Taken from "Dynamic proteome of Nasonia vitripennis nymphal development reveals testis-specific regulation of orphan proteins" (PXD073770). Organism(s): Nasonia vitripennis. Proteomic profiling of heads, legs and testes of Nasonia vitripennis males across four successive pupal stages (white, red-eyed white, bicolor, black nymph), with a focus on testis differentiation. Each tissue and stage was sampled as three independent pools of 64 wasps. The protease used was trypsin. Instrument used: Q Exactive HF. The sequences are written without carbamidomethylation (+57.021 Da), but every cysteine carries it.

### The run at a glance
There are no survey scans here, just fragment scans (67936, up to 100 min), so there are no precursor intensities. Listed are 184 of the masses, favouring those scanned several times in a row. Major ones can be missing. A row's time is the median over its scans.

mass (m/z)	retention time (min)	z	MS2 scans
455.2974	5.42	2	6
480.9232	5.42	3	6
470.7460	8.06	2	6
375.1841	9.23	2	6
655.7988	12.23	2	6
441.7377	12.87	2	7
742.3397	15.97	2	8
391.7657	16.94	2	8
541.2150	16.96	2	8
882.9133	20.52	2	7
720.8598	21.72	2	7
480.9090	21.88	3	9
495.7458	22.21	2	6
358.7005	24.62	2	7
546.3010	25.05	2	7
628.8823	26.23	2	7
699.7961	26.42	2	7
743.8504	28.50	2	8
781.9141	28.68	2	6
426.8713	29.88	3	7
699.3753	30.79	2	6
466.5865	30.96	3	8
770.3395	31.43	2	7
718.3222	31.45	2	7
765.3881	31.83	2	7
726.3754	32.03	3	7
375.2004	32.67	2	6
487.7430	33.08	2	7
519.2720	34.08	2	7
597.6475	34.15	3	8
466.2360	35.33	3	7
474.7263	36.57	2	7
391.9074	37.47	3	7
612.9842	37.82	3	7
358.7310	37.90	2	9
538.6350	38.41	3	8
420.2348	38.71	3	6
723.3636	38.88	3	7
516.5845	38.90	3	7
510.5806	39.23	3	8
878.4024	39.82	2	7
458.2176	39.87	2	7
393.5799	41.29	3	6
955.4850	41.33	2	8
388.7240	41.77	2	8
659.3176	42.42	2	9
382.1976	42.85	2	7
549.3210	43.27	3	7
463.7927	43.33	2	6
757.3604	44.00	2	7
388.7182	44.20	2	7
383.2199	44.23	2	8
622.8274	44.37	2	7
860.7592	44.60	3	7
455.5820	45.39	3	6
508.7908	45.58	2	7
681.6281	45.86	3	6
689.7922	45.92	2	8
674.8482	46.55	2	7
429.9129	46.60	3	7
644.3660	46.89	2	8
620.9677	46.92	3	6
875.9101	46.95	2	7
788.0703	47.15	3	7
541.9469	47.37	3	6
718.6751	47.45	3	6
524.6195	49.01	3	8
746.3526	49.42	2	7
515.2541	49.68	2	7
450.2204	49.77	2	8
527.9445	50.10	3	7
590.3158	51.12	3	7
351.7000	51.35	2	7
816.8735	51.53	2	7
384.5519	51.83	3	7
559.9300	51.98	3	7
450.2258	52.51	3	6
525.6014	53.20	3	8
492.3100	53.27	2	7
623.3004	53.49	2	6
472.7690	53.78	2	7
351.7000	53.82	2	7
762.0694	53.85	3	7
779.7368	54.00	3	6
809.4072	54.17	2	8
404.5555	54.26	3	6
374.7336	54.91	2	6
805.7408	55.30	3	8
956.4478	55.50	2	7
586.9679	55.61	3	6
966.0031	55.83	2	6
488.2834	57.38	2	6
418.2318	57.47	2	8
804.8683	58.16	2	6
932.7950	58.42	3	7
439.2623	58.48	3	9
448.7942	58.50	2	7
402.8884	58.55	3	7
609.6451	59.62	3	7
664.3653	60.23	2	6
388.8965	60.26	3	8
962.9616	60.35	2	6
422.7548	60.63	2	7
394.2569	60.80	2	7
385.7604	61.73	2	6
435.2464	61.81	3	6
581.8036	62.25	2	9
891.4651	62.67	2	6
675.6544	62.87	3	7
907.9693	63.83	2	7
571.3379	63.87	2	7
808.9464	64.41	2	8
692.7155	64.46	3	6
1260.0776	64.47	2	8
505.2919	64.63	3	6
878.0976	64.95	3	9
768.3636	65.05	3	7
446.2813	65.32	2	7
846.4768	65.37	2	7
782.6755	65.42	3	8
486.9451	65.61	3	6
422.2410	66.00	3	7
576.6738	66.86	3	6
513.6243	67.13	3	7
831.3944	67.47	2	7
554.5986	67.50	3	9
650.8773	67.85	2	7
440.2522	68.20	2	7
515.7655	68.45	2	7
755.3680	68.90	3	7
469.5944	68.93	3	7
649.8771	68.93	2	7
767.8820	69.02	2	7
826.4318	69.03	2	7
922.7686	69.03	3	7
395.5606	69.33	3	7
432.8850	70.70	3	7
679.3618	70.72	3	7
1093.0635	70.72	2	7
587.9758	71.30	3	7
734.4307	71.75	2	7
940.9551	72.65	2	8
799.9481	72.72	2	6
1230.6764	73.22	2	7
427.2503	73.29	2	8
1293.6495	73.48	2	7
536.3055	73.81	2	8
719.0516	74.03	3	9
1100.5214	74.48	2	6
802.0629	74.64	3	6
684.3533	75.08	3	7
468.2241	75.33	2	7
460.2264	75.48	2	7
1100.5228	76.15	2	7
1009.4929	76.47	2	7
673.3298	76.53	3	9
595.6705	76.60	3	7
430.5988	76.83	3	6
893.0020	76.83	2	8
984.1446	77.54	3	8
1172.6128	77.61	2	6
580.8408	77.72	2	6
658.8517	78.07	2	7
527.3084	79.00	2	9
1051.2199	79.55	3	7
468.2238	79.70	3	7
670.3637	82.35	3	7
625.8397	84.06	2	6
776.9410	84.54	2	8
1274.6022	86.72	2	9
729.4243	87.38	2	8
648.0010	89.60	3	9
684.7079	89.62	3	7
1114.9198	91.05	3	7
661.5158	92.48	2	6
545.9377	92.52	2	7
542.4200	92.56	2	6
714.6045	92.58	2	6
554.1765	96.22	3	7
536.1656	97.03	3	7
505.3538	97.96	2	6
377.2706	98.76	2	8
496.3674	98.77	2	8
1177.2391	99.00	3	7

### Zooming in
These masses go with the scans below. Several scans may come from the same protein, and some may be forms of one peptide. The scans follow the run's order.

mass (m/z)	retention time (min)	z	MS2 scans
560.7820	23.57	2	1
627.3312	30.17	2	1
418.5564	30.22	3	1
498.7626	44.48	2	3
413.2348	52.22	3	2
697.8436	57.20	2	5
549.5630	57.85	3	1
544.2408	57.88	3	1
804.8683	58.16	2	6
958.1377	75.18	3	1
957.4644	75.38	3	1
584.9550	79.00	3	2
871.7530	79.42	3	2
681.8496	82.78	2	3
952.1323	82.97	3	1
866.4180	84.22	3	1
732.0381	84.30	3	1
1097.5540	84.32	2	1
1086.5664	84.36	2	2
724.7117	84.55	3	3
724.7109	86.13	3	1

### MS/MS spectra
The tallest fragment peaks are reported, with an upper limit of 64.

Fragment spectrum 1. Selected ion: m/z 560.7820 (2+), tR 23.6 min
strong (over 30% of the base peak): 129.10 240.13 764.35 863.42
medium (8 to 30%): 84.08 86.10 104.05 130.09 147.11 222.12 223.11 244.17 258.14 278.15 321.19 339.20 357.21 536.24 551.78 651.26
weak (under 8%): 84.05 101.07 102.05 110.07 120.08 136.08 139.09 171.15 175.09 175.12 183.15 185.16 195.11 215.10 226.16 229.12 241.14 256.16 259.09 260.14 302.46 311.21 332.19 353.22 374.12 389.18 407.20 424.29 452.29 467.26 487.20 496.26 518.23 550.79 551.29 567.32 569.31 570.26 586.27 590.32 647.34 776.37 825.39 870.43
Peptide: EKVLDEEMK (prob. 99%)
Assigned peaks: 84.05 = imm(E-H2O); 84.08 = imm(K-NH3); 86.10 = imm(L/I); 102.05 = a1; 104.05 = imm(M); 129.10 = y1-H2O; 130.09 = y1-NH3; 147.11 = y1; 229.12 = int LD; 240.13 = b2-H2O; 258.14 = b2; 259.09 = int EE; 260.14 = y2-H2O; 278.15 = y2; 339.20 = b3-H2O; 357.21 = b3; 374.12 = int DEE; 389.18 = y3-H2O; 407.20 = y3; 452.29 = b4-H2O; 487.20 = int LDEE; 496.26 = y8++; 518.23 = y4-H2O; 536.24 = y4; 551.78 = parent-H2O++; 567.32 = b5-H2O; 651.26 = y5; 764.35 = y6; 825.39 = b7-H2O; 863.42 = y7

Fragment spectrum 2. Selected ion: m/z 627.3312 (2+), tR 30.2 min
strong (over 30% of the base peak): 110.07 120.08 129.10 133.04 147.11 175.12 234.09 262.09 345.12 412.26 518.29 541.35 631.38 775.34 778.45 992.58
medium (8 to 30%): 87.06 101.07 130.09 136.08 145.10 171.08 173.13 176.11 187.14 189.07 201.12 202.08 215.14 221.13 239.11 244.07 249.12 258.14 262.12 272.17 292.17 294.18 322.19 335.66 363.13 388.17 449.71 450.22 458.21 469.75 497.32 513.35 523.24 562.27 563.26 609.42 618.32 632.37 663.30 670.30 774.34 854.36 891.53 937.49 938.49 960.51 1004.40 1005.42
Peptide: CTTIFIGGKEK (prob. 99%)
Assigned peaks: 120.08 = imm(F); 129.10 = y1-H2O; 130.09 = y1-NH3; 133.04 = a1; 147.11 = y1; 187.14 = int TI-CO; 215.14 = int TI; 234.09 = a2; 244.07 = b2-H2O; 258.14 = y2-H2O; 262.09 = b2; 345.12 = b3-H2O; 363.13 = b3; 458.21 = b4-H2O; 518.29 = y5; 618.32 = parent-H2O++; 631.38 = y6; 778.45 = y7; 891.53 = y8; 992.58 = y9

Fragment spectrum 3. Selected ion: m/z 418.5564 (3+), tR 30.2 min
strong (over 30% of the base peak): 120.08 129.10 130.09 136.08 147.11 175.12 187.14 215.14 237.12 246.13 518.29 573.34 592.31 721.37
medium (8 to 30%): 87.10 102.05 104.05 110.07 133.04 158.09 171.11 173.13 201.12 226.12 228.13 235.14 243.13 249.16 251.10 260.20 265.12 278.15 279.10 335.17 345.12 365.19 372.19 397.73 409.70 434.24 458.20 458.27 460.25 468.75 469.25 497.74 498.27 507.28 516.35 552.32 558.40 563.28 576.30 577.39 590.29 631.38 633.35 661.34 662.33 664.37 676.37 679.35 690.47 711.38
The same neutral mass as scan 2, at another charge and at about the same time. Recurring here: scan 2's y1, y5 and y6.
Peptide: CTTIFIGGKEK (prob. 90%)
Assigned peaks: 102.05 = imm(E); 120.08 = imm(F); 129.10 = y1-H2O; 130.09 = y1-NH3; 133.04 = a1; 147.11 = y1; 345.12 = b3-H2O; 458.20 = b4-H2O; 518.29 = y5; 631.38 = y6

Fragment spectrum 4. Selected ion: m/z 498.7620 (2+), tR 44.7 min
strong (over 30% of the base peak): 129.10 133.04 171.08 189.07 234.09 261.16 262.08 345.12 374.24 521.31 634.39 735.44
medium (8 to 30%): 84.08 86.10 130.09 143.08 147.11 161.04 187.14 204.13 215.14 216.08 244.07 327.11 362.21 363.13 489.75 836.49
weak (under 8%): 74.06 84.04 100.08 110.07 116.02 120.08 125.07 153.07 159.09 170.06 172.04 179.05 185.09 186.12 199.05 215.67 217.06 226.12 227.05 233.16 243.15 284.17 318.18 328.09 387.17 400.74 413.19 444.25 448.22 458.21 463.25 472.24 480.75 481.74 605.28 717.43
Compared with scan 3, the neutral mass is about 257.14 Da lighter. Shared peaks include scan 3's y1. Shifted by that mass: that scan's y5 to 261.16 (y3 here), y6 to 374.24 (y4 here).
Peptide: CTTIFIGGK (prob. 99%)
Assigned peaks: 74.06 = imm(T); 84.08 = imm(K-NH3); 86.10 = imm(L/I); 120.08 = imm(F); 129.10 = y1-H2O; 130.09 = y1-NH3; 133.04 = a1; 147.11 = y1; 186.12 = y2-H2O; 187.14 = int TI-CO; 204.13 = y2; 215.14 = int TI; 234.09 = a2; 243.15 = y3-H2O; 244.07 = b2-H2O; 261.16 = y3; 262.08 = b2; 318.18 = int FIG; 345.12 = b3-H2O; 362.21 = int TIF; 363.13 = b3; 374.24 = y4; 458.21 = b4-H2O; 463.25 = int TTIF; 489.75 = parent-H2O++; 521.31 = y5; 605.28 = b5-H2O; 634.39 = y6; 717.43 = y7-H2O; 735.44 = y7; 836.49 = y8

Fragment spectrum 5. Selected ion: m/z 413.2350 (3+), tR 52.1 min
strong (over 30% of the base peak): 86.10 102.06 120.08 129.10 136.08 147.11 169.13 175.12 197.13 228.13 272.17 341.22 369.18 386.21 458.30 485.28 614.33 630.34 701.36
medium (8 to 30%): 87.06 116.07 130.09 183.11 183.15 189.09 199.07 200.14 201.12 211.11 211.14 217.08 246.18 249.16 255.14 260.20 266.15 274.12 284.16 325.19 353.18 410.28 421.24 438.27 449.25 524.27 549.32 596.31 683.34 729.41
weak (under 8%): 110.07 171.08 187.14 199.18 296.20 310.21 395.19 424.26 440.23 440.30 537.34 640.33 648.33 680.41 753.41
Peptide: LNIPVSEVNPR (prob. 99%)
Assigned peaks: 86.10 = imm(L/I); 87.06 = imm(N); 102.06 = imm(E); 169.13 = int PV-CO; 175.12 = y1; 183.15 = int IP-CO; 189.09 = int SE-CO; 197.13 = int PV; 199.07 = int SE-H2O; 200.14 = a2; 211.11 = b2-NH3; 211.14 = int IP; 217.08 = int SE; 228.13 = b2; 255.14 = y2-NH3; 266.15 = int PVS-H2O; 272.17 = y2; 284.16 = int PVS; 310.21 = int IPV; 325.19 = int NIP; 341.22 = b3; 386.21 = y3; 421.24 = b4-NH3; 424.26 = int NIPV; 438.27 = b4; 440.23 = y8-H2O++; 449.25 = y8++; 485.28 = y4; 537.34 = b5; 614.33 = y5; 683.34 = y6-H2O; 701.36 = y6; 753.41 = b7

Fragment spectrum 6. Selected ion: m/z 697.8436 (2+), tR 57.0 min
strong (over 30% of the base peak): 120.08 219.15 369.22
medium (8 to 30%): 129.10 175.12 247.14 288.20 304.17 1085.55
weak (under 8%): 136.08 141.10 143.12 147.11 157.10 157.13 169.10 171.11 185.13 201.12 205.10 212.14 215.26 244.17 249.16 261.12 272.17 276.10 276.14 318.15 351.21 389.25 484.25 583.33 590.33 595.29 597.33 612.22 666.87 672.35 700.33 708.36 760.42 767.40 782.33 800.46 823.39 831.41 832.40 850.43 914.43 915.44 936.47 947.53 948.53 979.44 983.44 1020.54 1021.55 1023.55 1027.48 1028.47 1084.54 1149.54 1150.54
Peptide: FVGLM[Oxidation]SM[Oxidation]IDPPR (prob. 99%)
Assigned peaks: 120.08 = imm(F); 129.10 = int VG-CO; 143.12 = int GL-CO; 157.10 = int VG; 171.11 = int GL; 175.12 = y1; 219.15 = a2; 247.14 = b2; 261.12 = int LM[Oxidation]; 272.17 = y2; 304.17 = b3; 318.15 = int GLM[Oxidation]; 351.21 = y3-H2O; 369.22 = y3; 484.25 = y4; 767.40 = y7-CH4SO; 914.43 = y8-CH4SO; 1084.54 = y10-CH4SO

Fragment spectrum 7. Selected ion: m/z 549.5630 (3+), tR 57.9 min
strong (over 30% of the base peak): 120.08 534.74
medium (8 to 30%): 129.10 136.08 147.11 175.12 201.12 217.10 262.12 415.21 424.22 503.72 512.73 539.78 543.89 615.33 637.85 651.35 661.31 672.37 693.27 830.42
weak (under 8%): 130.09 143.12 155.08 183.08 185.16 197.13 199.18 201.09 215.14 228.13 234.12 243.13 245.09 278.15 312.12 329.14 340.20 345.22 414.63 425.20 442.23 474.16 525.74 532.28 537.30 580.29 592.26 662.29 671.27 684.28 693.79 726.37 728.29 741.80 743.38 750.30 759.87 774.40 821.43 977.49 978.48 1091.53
Peptide: FNSDDPNFPTEGLR, carrying a calcium ion in place of two protons (+37.947 Da) at an undetermined site (prob. 40%)
Assigned peaks: 120.08 = imm(F); 175.12 = y1; 234.12 = a2; 245.09 = b2-NH3; 262.12 = b2; 345.22 = y3; 543.89 = parent-NH3+++; 592.26 = y10++; 672.37 = y6; 684.28 = y12-H2O++; 741.80 = y13-NH3++; 750.30 = y13++

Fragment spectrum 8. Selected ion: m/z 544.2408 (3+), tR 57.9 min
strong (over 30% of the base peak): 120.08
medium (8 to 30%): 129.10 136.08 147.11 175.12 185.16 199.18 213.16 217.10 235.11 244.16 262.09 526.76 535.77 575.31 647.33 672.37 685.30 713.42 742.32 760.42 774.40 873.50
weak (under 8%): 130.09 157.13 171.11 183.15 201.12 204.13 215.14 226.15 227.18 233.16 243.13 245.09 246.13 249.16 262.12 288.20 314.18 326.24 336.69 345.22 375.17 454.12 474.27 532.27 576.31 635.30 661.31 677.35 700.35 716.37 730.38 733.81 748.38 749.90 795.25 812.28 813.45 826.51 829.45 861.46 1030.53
Peptide: FNSDDPNFPTEGLR plus a sodium ion in place of a proton (+21.982 Da), site not determined (prob. 90%)
Assigned peaks: 120.08 = imm(F); 175.12 = y1; 245.09 = b2-NH3; 262.12 = b2; 288.20 = y2; 336.69 = y6++; 345.22 = y3; 454.12 = int NSDD[Cation:Na]; 474.27 = y4; 575.31 = y5; 672.37 = y6; 685.30 = y12++; 733.81 = y13-NH3++; 742.32 = y13++; 795.25 = b7-NH3; 812.28 = b7; 1030.53 = y9

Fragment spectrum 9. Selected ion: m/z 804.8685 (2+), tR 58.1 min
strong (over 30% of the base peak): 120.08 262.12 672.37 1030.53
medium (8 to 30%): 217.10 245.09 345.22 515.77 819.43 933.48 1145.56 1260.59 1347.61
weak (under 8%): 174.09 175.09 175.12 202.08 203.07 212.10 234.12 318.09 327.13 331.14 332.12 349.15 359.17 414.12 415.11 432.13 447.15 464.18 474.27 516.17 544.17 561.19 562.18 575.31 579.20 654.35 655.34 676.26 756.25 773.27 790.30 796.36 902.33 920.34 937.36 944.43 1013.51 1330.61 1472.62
Against scan 8, this peptide measures about 21.98 Da lighter. The peaks in common include that scan's b2, y1, y3, y4, y5, y6 and y9. Moved by the same mass: scan 8's b7 to 790.30.
Peptide: FNSDDPNFPTEGLR (prob. 99%)
Assigned peaks: 120.08 = imm(F); 174.09 = int NS-CO; 175.12 = y1; 202.08 = int NS; 203.07 = int SD; 212.10 = int PN; 234.12 = a2; 245.09 = b2-NH3; 262.12 = b2; 318.09 = int SDD; 327.13 = int DPN; 331.14 = b3-H2O; 332.12 = b3-NH3; 345.22 = y3; 349.15 = b3; 359.17 = int PNF; 432.13 = int NSDD; 447.15 = b4-NH3; 464.18 = b4; 474.27 = y4; 515.77 = y9++; 561.19 = b5-H2O; 562.18 = b5-NH3; 575.31 = y5; 579.20 = b5; 654.35 = y6-H2O; 655.34 = y6-NH3; 672.37 = y6; 676.26 = b6; 773.27 = b7-NH3; 790.30 = b7; 796.36 = parent-NH3++; 819.43 = y7; 920.34 = b8-NH3; 933.48 = y8; 937.36 = b8; 1013.51 = y9-NH3; 1030.53 = y9; 1145.56 = y10; 1260.59 = y11; 1347.61 = y12

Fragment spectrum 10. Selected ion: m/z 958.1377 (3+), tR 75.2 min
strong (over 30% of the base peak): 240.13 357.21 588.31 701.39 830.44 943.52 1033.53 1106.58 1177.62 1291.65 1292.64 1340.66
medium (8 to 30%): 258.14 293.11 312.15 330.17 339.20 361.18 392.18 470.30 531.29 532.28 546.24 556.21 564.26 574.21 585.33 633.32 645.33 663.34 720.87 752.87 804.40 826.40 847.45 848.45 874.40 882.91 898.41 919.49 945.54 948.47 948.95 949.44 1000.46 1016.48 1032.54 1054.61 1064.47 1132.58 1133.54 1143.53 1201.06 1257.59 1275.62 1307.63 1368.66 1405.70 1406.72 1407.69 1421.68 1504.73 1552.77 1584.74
Peptide: EKVLDEEM[Oxidation]KEAFNNAYLELGGLGER via the M+2 peak (prob. 99%)
Assigned peaks: 240.13 = b2-H2O; 258.14 = b2; 339.20 = b3-H2O; 357.21 = b3; 361.18 = y3; 470.30 = b4; 531.29 = y5; 585.33 = b5; 588.31 = y6; 701.39 = y7; 830.44 = y8; 874.40 = b15-NH3++; 882.91 = b15++; 943.52 = y9; 1106.58 = y10; 1143.53 = y20++; 1177.62 = y11; 1201.06 = y21++; 1257.59 = y22++; 1291.65 = y12; 1405.70 = y13; 1552.77 = y14

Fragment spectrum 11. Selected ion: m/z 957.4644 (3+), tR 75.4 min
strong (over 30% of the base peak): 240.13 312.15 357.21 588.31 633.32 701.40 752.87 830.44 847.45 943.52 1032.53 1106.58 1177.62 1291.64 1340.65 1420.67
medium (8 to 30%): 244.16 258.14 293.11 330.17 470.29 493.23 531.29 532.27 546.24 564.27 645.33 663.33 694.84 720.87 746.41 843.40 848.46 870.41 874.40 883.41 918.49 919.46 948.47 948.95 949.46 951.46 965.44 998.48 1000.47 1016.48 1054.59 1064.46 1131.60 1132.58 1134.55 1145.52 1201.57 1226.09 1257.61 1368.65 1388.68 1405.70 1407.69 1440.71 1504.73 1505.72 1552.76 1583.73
Peptide: EKVLDEEM[Oxidation]KEAFNNAYLELGGLGER (prob. 99%)
Assigned peaks: 240.13 = b2-H2O; 258.14 = b2; 357.21 = b3; 470.29 = b4; 531.29 = y5; 588.31 = y6; 694.84 = y13-NH3++; 701.40 = y7; 830.44 = y8; 843.40 = b7; 874.40 = b15-NH3++; 943.52 = y9; 951.46 = parent-H2O+++; 1106.58 = y10; 1134.55 = y20-H2O++; 1177.62 = y11; 1257.61 = y22++; 1291.64 = y12; 1388.68 = y13-NH3; 1405.70 = y13; 1552.76 = y14
Probable second peptide in the scan: DTLYECVNATITGAQEK [z=2] - 330.17 = b3; 493.23 = b4; 532.27 = y5; 633.32 = y6; 746.41 = y7; 847.45 = y8; 918.49 = y9; 1032.53 = y10; 1131.60 = y11; 1420.67 = y13; 1583.73 = y14

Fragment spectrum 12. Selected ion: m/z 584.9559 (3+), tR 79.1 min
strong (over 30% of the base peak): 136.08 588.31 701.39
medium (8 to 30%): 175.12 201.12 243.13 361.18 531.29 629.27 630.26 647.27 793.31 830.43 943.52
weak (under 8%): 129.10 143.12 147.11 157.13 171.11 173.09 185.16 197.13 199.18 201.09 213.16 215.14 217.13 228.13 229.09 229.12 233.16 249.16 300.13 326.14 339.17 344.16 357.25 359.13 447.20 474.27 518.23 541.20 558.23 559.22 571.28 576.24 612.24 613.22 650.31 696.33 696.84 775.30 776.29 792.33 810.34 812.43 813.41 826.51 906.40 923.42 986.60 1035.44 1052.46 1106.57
Compared with scan 11, this peptide measures about 1117.53 Da lighter. Shared peaks include scan 11's y5, y6, y7, y8, y9 and y10.
Peptide: EAFNNAYLELGGLGER (prob. 99%)
Assigned peaks: 136.08 = imm(Y); 143.12 = int LG-CO; 171.11 = int LG; 173.09 = a2; 175.12 = y1; 201.09 = b2; 215.14 = int LE-CO; 228.13 = int LGG; 229.09 = int NN; 243.13 = int LE; 300.13 = int NNA; 344.16 = y3-NH3; 361.18 = y3; 447.20 = int AFNN; 474.27 = y4; 531.29 = y5; 558.23 = b5-H2O; 559.22 = b5-NH3; 571.28 = y6-NH3; 576.24 = b5; 588.31 = y6; 629.27 = b6-H2O; 630.26 = b6-NH3; 647.27 = b6; 701.39 = y7; 792.33 = b7-H2O; 793.31 = b7-NH3; 810.34 = b7; 812.43 = y8-H2O; 813.41 = y8-NH3; 830.43 = y8; 906.40 = b8-NH3; 923.42 = b8; 943.52 = y9; 1035.44 = b9-NH3; 1052.46 = b9; 1106.57 = y10

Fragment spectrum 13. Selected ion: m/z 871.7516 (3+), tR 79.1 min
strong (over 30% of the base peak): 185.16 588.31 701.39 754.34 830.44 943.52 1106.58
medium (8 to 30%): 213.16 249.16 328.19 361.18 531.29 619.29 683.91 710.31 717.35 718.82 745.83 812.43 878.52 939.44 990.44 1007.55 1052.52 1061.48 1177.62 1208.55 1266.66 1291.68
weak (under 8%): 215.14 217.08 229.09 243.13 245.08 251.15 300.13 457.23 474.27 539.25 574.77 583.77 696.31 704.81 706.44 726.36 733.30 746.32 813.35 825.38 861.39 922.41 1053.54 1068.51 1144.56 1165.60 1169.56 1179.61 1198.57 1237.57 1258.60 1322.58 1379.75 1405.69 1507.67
Against scan 11, this peptide measures about 257.14 Da lighter. Shared peaks include scan 11's y5, y6, y7, y8, y9, y10, y11 and y13. Moved by the same mass: that scan's b4 to 213.16 (b2 here).
Peptide: VLDEEM[Oxidation]KEAFNNAYLELGGLGER (prob. 99%)
Assigned peaks: 185.16 = a2; 213.16 = b2; 215.14 = int LE-CO; 217.08 = int DE-CO; 229.09 = int NN; 243.13 = int LE; 245.08 = int DE; 300.13 = int NNA; 328.19 = b3; 361.18 = y3; 457.23 = b4; 474.27 = y4; 531.29 = y5; 588.31 = y6; 701.39 = y7; 710.31 = b12-NH3++; 718.82 = b12++; 733.30 = b6; 745.83 = b13-NH3++; 754.34 = b13++; 812.43 = y8-H2O; 830.44 = y8; 861.39 = b7; 943.52 = y9; 990.44 = b8; 1061.48 = b9; 1106.58 = y10; 1177.62 = y11; 1208.55 = b10; 1291.68 = y12; 1322.58 = b11; 1405.69 = y13; 1507.67 = b13

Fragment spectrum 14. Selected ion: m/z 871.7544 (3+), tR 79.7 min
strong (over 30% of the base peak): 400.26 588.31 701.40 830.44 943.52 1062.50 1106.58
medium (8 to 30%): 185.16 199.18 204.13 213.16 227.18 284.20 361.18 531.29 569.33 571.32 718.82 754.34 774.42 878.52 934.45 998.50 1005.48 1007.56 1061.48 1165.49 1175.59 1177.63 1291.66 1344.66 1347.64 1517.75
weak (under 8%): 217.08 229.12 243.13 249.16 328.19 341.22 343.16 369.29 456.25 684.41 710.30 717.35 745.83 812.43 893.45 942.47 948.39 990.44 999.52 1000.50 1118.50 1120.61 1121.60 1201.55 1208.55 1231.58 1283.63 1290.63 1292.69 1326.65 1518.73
Same precursor as scan 13. The peaks in common include that scan's y5, y6, y7, y8, y9, y10, y11 and y12.
Peptide: VLDEEM[Oxidation]KEAFNNAYLELGGLGER (prob. 99%)
Assigned peaks: 185.16 = a2; 213.16 = b2; 229.12 = int LD; 243.13 = int LE; 328.19 = b3; 341.22 = int LGGL; 361.18 = y3; 531.29 = y5; 588.31 = y6; 701.40 = y7; 710.30 = b12-NH3++; 718.82 = b12++; 745.83 = b13-NH3++; 754.34 = b13++; 812.43 = y8-H2O; 830.44 = y8; 943.52 = y9; 990.44 = b8; 1005.48 = y18-H2O++; 1061.48 = b9; 1106.58 = y10; 1177.63 = y11; 1208.55 = b10; 1291.66 = y12

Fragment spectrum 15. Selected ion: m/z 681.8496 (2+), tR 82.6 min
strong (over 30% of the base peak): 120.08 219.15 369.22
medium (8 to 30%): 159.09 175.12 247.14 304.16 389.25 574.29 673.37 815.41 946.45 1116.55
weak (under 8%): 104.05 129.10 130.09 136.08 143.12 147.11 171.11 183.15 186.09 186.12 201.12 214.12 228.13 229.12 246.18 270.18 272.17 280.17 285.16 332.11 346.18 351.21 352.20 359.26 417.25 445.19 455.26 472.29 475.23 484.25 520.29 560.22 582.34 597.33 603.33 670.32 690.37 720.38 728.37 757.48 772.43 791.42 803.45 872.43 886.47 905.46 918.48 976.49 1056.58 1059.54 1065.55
Against scan 6, this peptide measures about 31.99 Da lighter. The peaks in common include scan 6's b2, b3, y1, y2, y3 and y4.
Peptide: FVGLMSMIDPPR (prob. 99%)
Assigned peaks: 104.05 = imm(M); 120.08 = imm(F); 143.12 = int GL-CO; 171.11 = int GL; 175.12 = y1; 201.12 = int ID-CO; 219.15 = a2; 229.12 = int ID; 247.14 = b2; 270.18 = int VGL; 272.17 = y2; 304.16 = b3; 351.21 = y3-H2O; 352.20 = y3-NH3; 369.22 = y3; 389.25 = a4; 417.25 = b4; 484.25 = y4; 597.33 = y5; 728.37 = y6; 815.41 = y7; 946.45 = y8; 1116.55 = y10

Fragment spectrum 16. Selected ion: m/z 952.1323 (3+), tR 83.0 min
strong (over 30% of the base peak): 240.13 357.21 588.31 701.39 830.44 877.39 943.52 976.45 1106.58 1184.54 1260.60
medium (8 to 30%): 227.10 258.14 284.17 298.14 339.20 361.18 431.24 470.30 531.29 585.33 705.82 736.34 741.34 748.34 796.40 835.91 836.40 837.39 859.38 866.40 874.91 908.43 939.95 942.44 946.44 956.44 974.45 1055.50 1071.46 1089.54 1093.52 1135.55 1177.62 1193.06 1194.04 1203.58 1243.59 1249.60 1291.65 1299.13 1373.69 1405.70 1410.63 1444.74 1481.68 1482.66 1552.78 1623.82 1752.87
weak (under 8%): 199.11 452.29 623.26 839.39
Compared with scan 11, this peptide measures about 16.00 Da lighter. The peaks in common include that scan's y7, y8, y9, y10, y11, y12, y13 and y14. Moved by the same mass, divided by the ion's charge: that scan's y22++ to 1249.60.
Peptide: EKVLDEEMKEAFNNAYLELGGLGER (prob. 99%)
Assigned peaks: 240.13 = b2-H2O; 258.14 = b2; 339.20 = b3-H2O; 357.21 = b3; 361.18 = y3; 452.29 = b4-H2O; 470.30 = b4; 531.29 = y5; 585.33 = b5; 588.31 = y6; 701.39 = y7; 830.44 = y8; 839.39 = b14++; 866.40 = b15-NH3++; 874.91 = b15++; 943.52 = y9; 956.44 = b16++; 974.45 = b8; 1106.58 = y10; 1135.55 = y20++; 1177.62 = y11; 1184.54 = y21-NH3++; 1193.06 = y21++; 1249.60 = y22++; 1291.65 = y12; 1299.13 = y23++; 1405.70 = y13; 1552.78 = y14; 1623.82 = y15; 1752.87 = y16

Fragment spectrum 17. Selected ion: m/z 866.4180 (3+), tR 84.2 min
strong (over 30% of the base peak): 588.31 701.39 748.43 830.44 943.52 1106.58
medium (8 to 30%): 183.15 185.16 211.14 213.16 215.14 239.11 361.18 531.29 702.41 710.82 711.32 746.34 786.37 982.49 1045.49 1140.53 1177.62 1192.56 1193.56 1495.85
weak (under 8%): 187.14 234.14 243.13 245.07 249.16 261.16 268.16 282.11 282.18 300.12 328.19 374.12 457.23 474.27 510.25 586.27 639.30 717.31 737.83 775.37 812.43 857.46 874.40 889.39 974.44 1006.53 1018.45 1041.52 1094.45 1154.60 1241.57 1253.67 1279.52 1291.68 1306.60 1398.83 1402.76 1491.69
Compared with scan 13, the neutral mass is about 16.00 Da lighter. Recurring here: that scan's y5, y6, y7, y8, y9, y10, y11 and y12. Shifted by that mass: scan 13's b6 to 717.31, b8 to 974.44, b9 to 1045.49, b10 to 1192.56, b11 to 1306.60.
Peptide: VLDEEMKEAFNNAYLELGGLGER (prob. 90%)
Assigned peaks: 185.16 = a2; 213.16 = b2; 215.14 = int LE-CO; 243.13 = int LE; 245.07 = int DE; 328.19 = b3; 361.18 = y3; 374.12 = int DEE; 457.23 = b4; 474.27 = y4; 531.29 = y5; 586.27 = b5; 588.31 = y6; 701.39 = y7; 710.82 = b12++; 711.32 = b12++ M+1; 717.31 = b6; 737.83 = b13-NH3++; 746.34 = b13++; 830.44 = y8; 943.52 = y9; 974.44 = b8; 1045.49 = b9; 1106.58 = y10; 1177.62 = y11; 1192.56 = b10; 1193.56 = b10 M+1; 1291.68 = y12; 1306.60 = b11; 1491.69 = b13

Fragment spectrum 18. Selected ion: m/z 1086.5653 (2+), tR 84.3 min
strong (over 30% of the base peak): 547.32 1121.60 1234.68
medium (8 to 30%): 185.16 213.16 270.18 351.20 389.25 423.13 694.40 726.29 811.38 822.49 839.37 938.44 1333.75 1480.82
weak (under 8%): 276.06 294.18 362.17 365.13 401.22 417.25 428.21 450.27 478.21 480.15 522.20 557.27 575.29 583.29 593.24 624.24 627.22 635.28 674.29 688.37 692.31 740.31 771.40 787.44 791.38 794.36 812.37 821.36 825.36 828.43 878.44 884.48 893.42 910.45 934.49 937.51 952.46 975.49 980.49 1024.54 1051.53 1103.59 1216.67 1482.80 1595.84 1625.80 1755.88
Peptide: VLGFCDFVLPSDKFPVGFK (prob. 99%)
Assigned peaks: 185.16 = a2; 213.16 = b2; 270.18 = b3; 276.06 = int CD; 294.18 = y2; 351.20 = y3; 362.17 = int DFV; 365.13 = int GFC; 389.25 = a4; 401.22 = int FPVG; 417.25 = b4; 423.13 = int FCD; 428.21 = int PSDK; 450.27 = y4; 478.21 = int LGFC; 480.15 = int GFCD; 522.20 = int CDFV; 547.32 = y5; 674.29 = b6-H2O; 692.31 = b6; 694.40 = y6; 811.38 = a7; 821.36 = b7-H2O; 822.49 = y7; 839.37 = b7; 878.44 = y15++; 910.45 = a8; 937.51 = y8; 938.44 = b8; 980.49 = y17++; 1024.54 = y9; 1051.53 = b9; 1103.59 = y10-H2O; 1121.60 = y10; 1216.67 = y11-H2O; 1234.68 = y11; 1333.75 = y12; 1480.82 = y13; 1595.84 = y14; 1625.80 = b14; 1755.88 = y15

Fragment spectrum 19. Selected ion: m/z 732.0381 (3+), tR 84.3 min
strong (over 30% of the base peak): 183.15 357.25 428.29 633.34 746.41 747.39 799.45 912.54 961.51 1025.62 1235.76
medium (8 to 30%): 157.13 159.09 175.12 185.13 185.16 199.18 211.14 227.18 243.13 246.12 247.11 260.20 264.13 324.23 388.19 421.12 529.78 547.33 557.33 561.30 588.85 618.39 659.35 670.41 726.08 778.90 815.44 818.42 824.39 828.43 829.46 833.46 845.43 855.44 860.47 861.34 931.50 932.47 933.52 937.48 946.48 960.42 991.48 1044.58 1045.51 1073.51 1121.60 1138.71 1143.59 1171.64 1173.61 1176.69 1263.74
Peptide: none found

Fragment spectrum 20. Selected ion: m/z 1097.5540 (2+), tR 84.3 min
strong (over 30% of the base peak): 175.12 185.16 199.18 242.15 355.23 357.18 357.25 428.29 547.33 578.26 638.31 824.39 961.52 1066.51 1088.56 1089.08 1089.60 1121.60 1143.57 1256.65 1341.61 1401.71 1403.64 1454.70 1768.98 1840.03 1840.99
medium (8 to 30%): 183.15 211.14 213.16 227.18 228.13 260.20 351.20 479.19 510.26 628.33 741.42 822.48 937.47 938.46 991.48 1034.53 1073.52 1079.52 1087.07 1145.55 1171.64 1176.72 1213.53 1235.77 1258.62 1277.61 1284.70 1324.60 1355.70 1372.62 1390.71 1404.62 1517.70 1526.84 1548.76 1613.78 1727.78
Peptide: VLGFCDFVLPSDKFPVGFK and a sodium ion in place of a proton (+21.982 Da), position not fixed by the fragments (prob. 35%)
Assigned peaks: 185.16 = a2; 213.16 = b2; 351.20 = y3; 547.33 = y5; 822.48 = y7; 824.39 = b14++; 991.48 = y17++; 1073.52 = b9; 1088.56 = parent-H2O++; 1121.60 = y10; 1372.62 = b12; 1727.78 = b15-NH3

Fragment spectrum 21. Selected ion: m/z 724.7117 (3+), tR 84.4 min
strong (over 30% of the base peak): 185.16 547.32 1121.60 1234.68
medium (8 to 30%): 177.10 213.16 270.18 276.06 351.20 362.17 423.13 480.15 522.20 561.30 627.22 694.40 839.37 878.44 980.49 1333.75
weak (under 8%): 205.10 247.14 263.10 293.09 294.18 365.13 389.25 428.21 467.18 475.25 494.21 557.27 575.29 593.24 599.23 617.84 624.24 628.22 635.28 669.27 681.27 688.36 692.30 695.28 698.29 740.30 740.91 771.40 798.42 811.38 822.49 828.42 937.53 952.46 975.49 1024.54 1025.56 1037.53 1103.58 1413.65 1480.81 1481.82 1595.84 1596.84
Same neutral mass as scan 18, in a different charge state and at about the same time. The peaks in common include scan 18's y9, y10, y11, y12, y13, y14, y15++ and y17++.
Peptide: VLGFCDFVLPSDKFPVGFK (prob. 99%)
Assigned peaks: 177.10 = int GF-CO; 185.16 = a2; 205.10 = int GF; 213.16 = b2; 247.14 = int FV; 263.10 = int DF; 270.18 = b3; 276.06 = int CD; 294.18 = y2; 351.20 = y3; 362.17 = int DFV; 365.13 = int GFC; 423.13 = int FCD; 428.21 = int PSDK; 475.25 = int DFVL; 480.15 = int GFCD; 522.20 = int CDFV; 547.32 = y5; 561.30 = y10++; 617.84 = y11++; 692.30 = b6; 694.40 = y6; 740.91 = y13++; 798.42 = y14++; 811.38 = a7; 822.49 = y7; 839.37 = b7; 878.44 = y15++; 937.53 = y8; 980.49 = y17++; 1024.54 = y9; 1103.58 = y10-H2O; 1121.60 = y10; 1234.68 = y11; 1333.75 = y12; 1480.81 = y13; 1481.82 = y13 M+1; 1595.84 = y14; 1596.84 = y14 M+1

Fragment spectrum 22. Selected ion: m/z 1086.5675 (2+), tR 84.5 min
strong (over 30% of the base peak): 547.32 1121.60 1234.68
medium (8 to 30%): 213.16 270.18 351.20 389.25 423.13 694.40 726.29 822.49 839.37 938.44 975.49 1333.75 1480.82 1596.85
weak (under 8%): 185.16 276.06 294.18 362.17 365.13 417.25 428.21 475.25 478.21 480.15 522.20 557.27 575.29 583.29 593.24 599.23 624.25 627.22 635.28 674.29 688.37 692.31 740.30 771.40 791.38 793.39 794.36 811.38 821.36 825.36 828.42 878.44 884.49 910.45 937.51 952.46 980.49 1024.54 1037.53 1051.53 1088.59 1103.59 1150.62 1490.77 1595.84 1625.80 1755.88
Same precursor as scan 18 and at about the same time. The peaks in common include that scan's y10, y11, y12, y13, y14, y15, y15++ and y17++.
Peptide: VLGFCDFVLPSDKFPVGFK (prob. 99%)
Assigned peaks: 185.16 = a2; 213.16 = b2; 270.18 = b3; 276.06 = int CD; 294.18 = y2; 351.20 = y3; 362.17 = int DFV; 365.13 = int GFC; 389.25 = a4; 417.25 = b4; 423.13 = int FCD; 428.21 = int PSDK; 475.25 = int DFVL; 478.21 = int LGFC; 480.15 = int GFCD; 522.20 = int CDFV; 547.32 = y5; 674.29 = b6-H2O; 692.31 = b6; 694.40 = y6; 811.38 = a7; 821.36 = b7-H2O; 822.49 = y7; 839.37 = b7; 878.44 = y15++; 910.45 = a8; 937.51 = y8; 938.44 = b8; 980.49 = y17++; 1024.54 = y9; 1051.53 = b9; 1103.59 = y10-H2O; 1121.60 = y10; 1234.68 = y11; 1333.75 = y12; 1480.82 = y13; 1595.84 = y14; 1596.85 = y14 M+1; 1625.80 = b14; 1755.88 = y15

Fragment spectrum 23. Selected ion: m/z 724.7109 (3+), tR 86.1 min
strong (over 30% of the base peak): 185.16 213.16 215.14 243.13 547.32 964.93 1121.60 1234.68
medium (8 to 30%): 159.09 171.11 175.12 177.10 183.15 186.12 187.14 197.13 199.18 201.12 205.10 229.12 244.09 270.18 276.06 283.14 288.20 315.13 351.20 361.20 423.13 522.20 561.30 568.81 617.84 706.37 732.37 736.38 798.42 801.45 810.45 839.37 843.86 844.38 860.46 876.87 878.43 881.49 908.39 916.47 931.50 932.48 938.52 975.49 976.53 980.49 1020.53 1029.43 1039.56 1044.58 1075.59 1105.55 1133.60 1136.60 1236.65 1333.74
The same precursor as scan 21, but 2 min later. The peaks in common include that scan's y10, y10++, y11, y11++, y12, y14++, y15++ and y17++.
Peptide: VLGFCDFVLPSDKFPVGFK (prob. 99%)
Assigned peaks: 185.16 = a2; 213.16 = b2; 270.18 = b3; 351.20 = y3; 423.13 = int FCD; 522.20 = int CDFV; 547.32 = y5; 561.30 = y10++; 617.84 = y11++; 798.42 = y14++; 839.37 = b7; 878.43 = y15++; 980.49 = y17++; 1121.60 = y10; 1234.68 = y11; 1333.74 = y12

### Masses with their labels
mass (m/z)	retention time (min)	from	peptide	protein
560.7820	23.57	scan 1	EKVLDEEMK	Sodium/potassium-transporting ATPase subunit alpha (A0A7M7IQN1)
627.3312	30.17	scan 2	CTTIFIGGKEK	Sodium/potassium-transporting ATPase subunit alpha (A0A7M7IQN1)
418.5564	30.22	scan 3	CTTIFIGGKEK	Sodium/potassium-transporting ATPase subunit alpha (A0A7M7IQN1)
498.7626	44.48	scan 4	CTTIFIGGK	Sodium/potassium-transporting ATPase subunit alpha (A0A7M7IQN1)
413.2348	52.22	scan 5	LNIPVSEVNPR	Sodium/potassium-transporting ATPase subunit alpha (A0A7M7IQN1)
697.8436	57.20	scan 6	FVGLM[Oxidation]SM[Oxidation]IDPPR	Sodium/potassium-transporting ATPase subunit alpha (A0A7M7IQN1)
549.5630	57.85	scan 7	FNSDDPNFPTEGLR + a calcium ion in place of two protons (+37.947 Da) (site open) (only a guess)	Sodium/potassium-transporting ATPase subunit alpha (A0A7M7IQN1), if the peptide is right
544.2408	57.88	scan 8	FNSDDPNFPTEGLR with a sodium ion in place of a proton (+21.982 Da) (unlocalised)	Sodium/potassium-transporting ATPase subunit alpha (A0A7M7IQN1)
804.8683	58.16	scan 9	FNSDDPNFPTEGLR	Sodium/potassium-transporting ATPase subunit alpha (A0A7M7IQN1)
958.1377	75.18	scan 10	EKVLDEEM[Oxidation]KEAFNNAYLELGGLGER via the M+2 peak	Sodium/potassium-transporting ATPase subunit alpha (A0A7M7IQN1)
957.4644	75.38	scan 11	EKVLDEEM[Oxidation]KEAFNNAYLELGGLGER	Sodium/potassium-transporting ATPase subunit alpha (A0A7M7IQN1)
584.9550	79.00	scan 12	EAFNNAYLELGGLGER	Sodium/potassium-transporting ATPase subunit alpha (A0A7M7IQN1)
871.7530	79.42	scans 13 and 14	VLDEEM[Oxidation]KEAFNNAYLELGGLGER	Sodium/potassium-transporting ATPase subunit alpha (A0A7M7IQN1)
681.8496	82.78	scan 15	FVGLMSMIDPPR	Sodium/potassium-transporting ATPase subunit alpha (A0A7M7IQN1)
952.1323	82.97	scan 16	EKVLDEEMKEAFNNAYLELGGLGER	Sodium/potassium-transporting ATPase subunit alpha (A0A7M7IQN1)
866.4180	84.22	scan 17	VLDEEMKEAFNNAYLELGGLGER	Sodium/potassium-transporting ATPase subunit alpha (A0A7M7IQN1)
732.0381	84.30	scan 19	unassigned	-
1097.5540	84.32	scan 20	VLGFCDFVLPSDKFPVGFK, carrying a sodium ion in place of a proton (+21.982 Da) at an undetermined site (only a guess)	Sodium/potassium-transporting ATPase subunit alpha (A0A7M7IQN1), if the peptide is right
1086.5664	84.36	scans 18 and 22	VLGFCDFVLPSDKFPVGFK	Sodium/potassium-transporting ATPase subunit alpha (A0A7M7IQN1)
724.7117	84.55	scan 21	VLGFCDFVLPSDKFPVGFK	Sodium/potassium-transporting ATPase subunit alpha (A0A7M7IQN1)
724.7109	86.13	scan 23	VLGFCDFVLPSDKFPVGFK	Sodium/potassium-transporting ATPase subunit alpha (A0A7M7IQN1)

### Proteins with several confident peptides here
- Scans 1, 2, 3, 4, 5, 6, 8, 9, 10, 11, 12, 13, 14, 15, 16, 17, 18, 21, 22 and 23: 10 peptides of Sodium/potassium-transporting ATPase subunit alpha (A0A7M7IQN1). These scans cover residues 539-617 and 669-679 of its 1044 residues. Scans 7 and 20 may belong here too.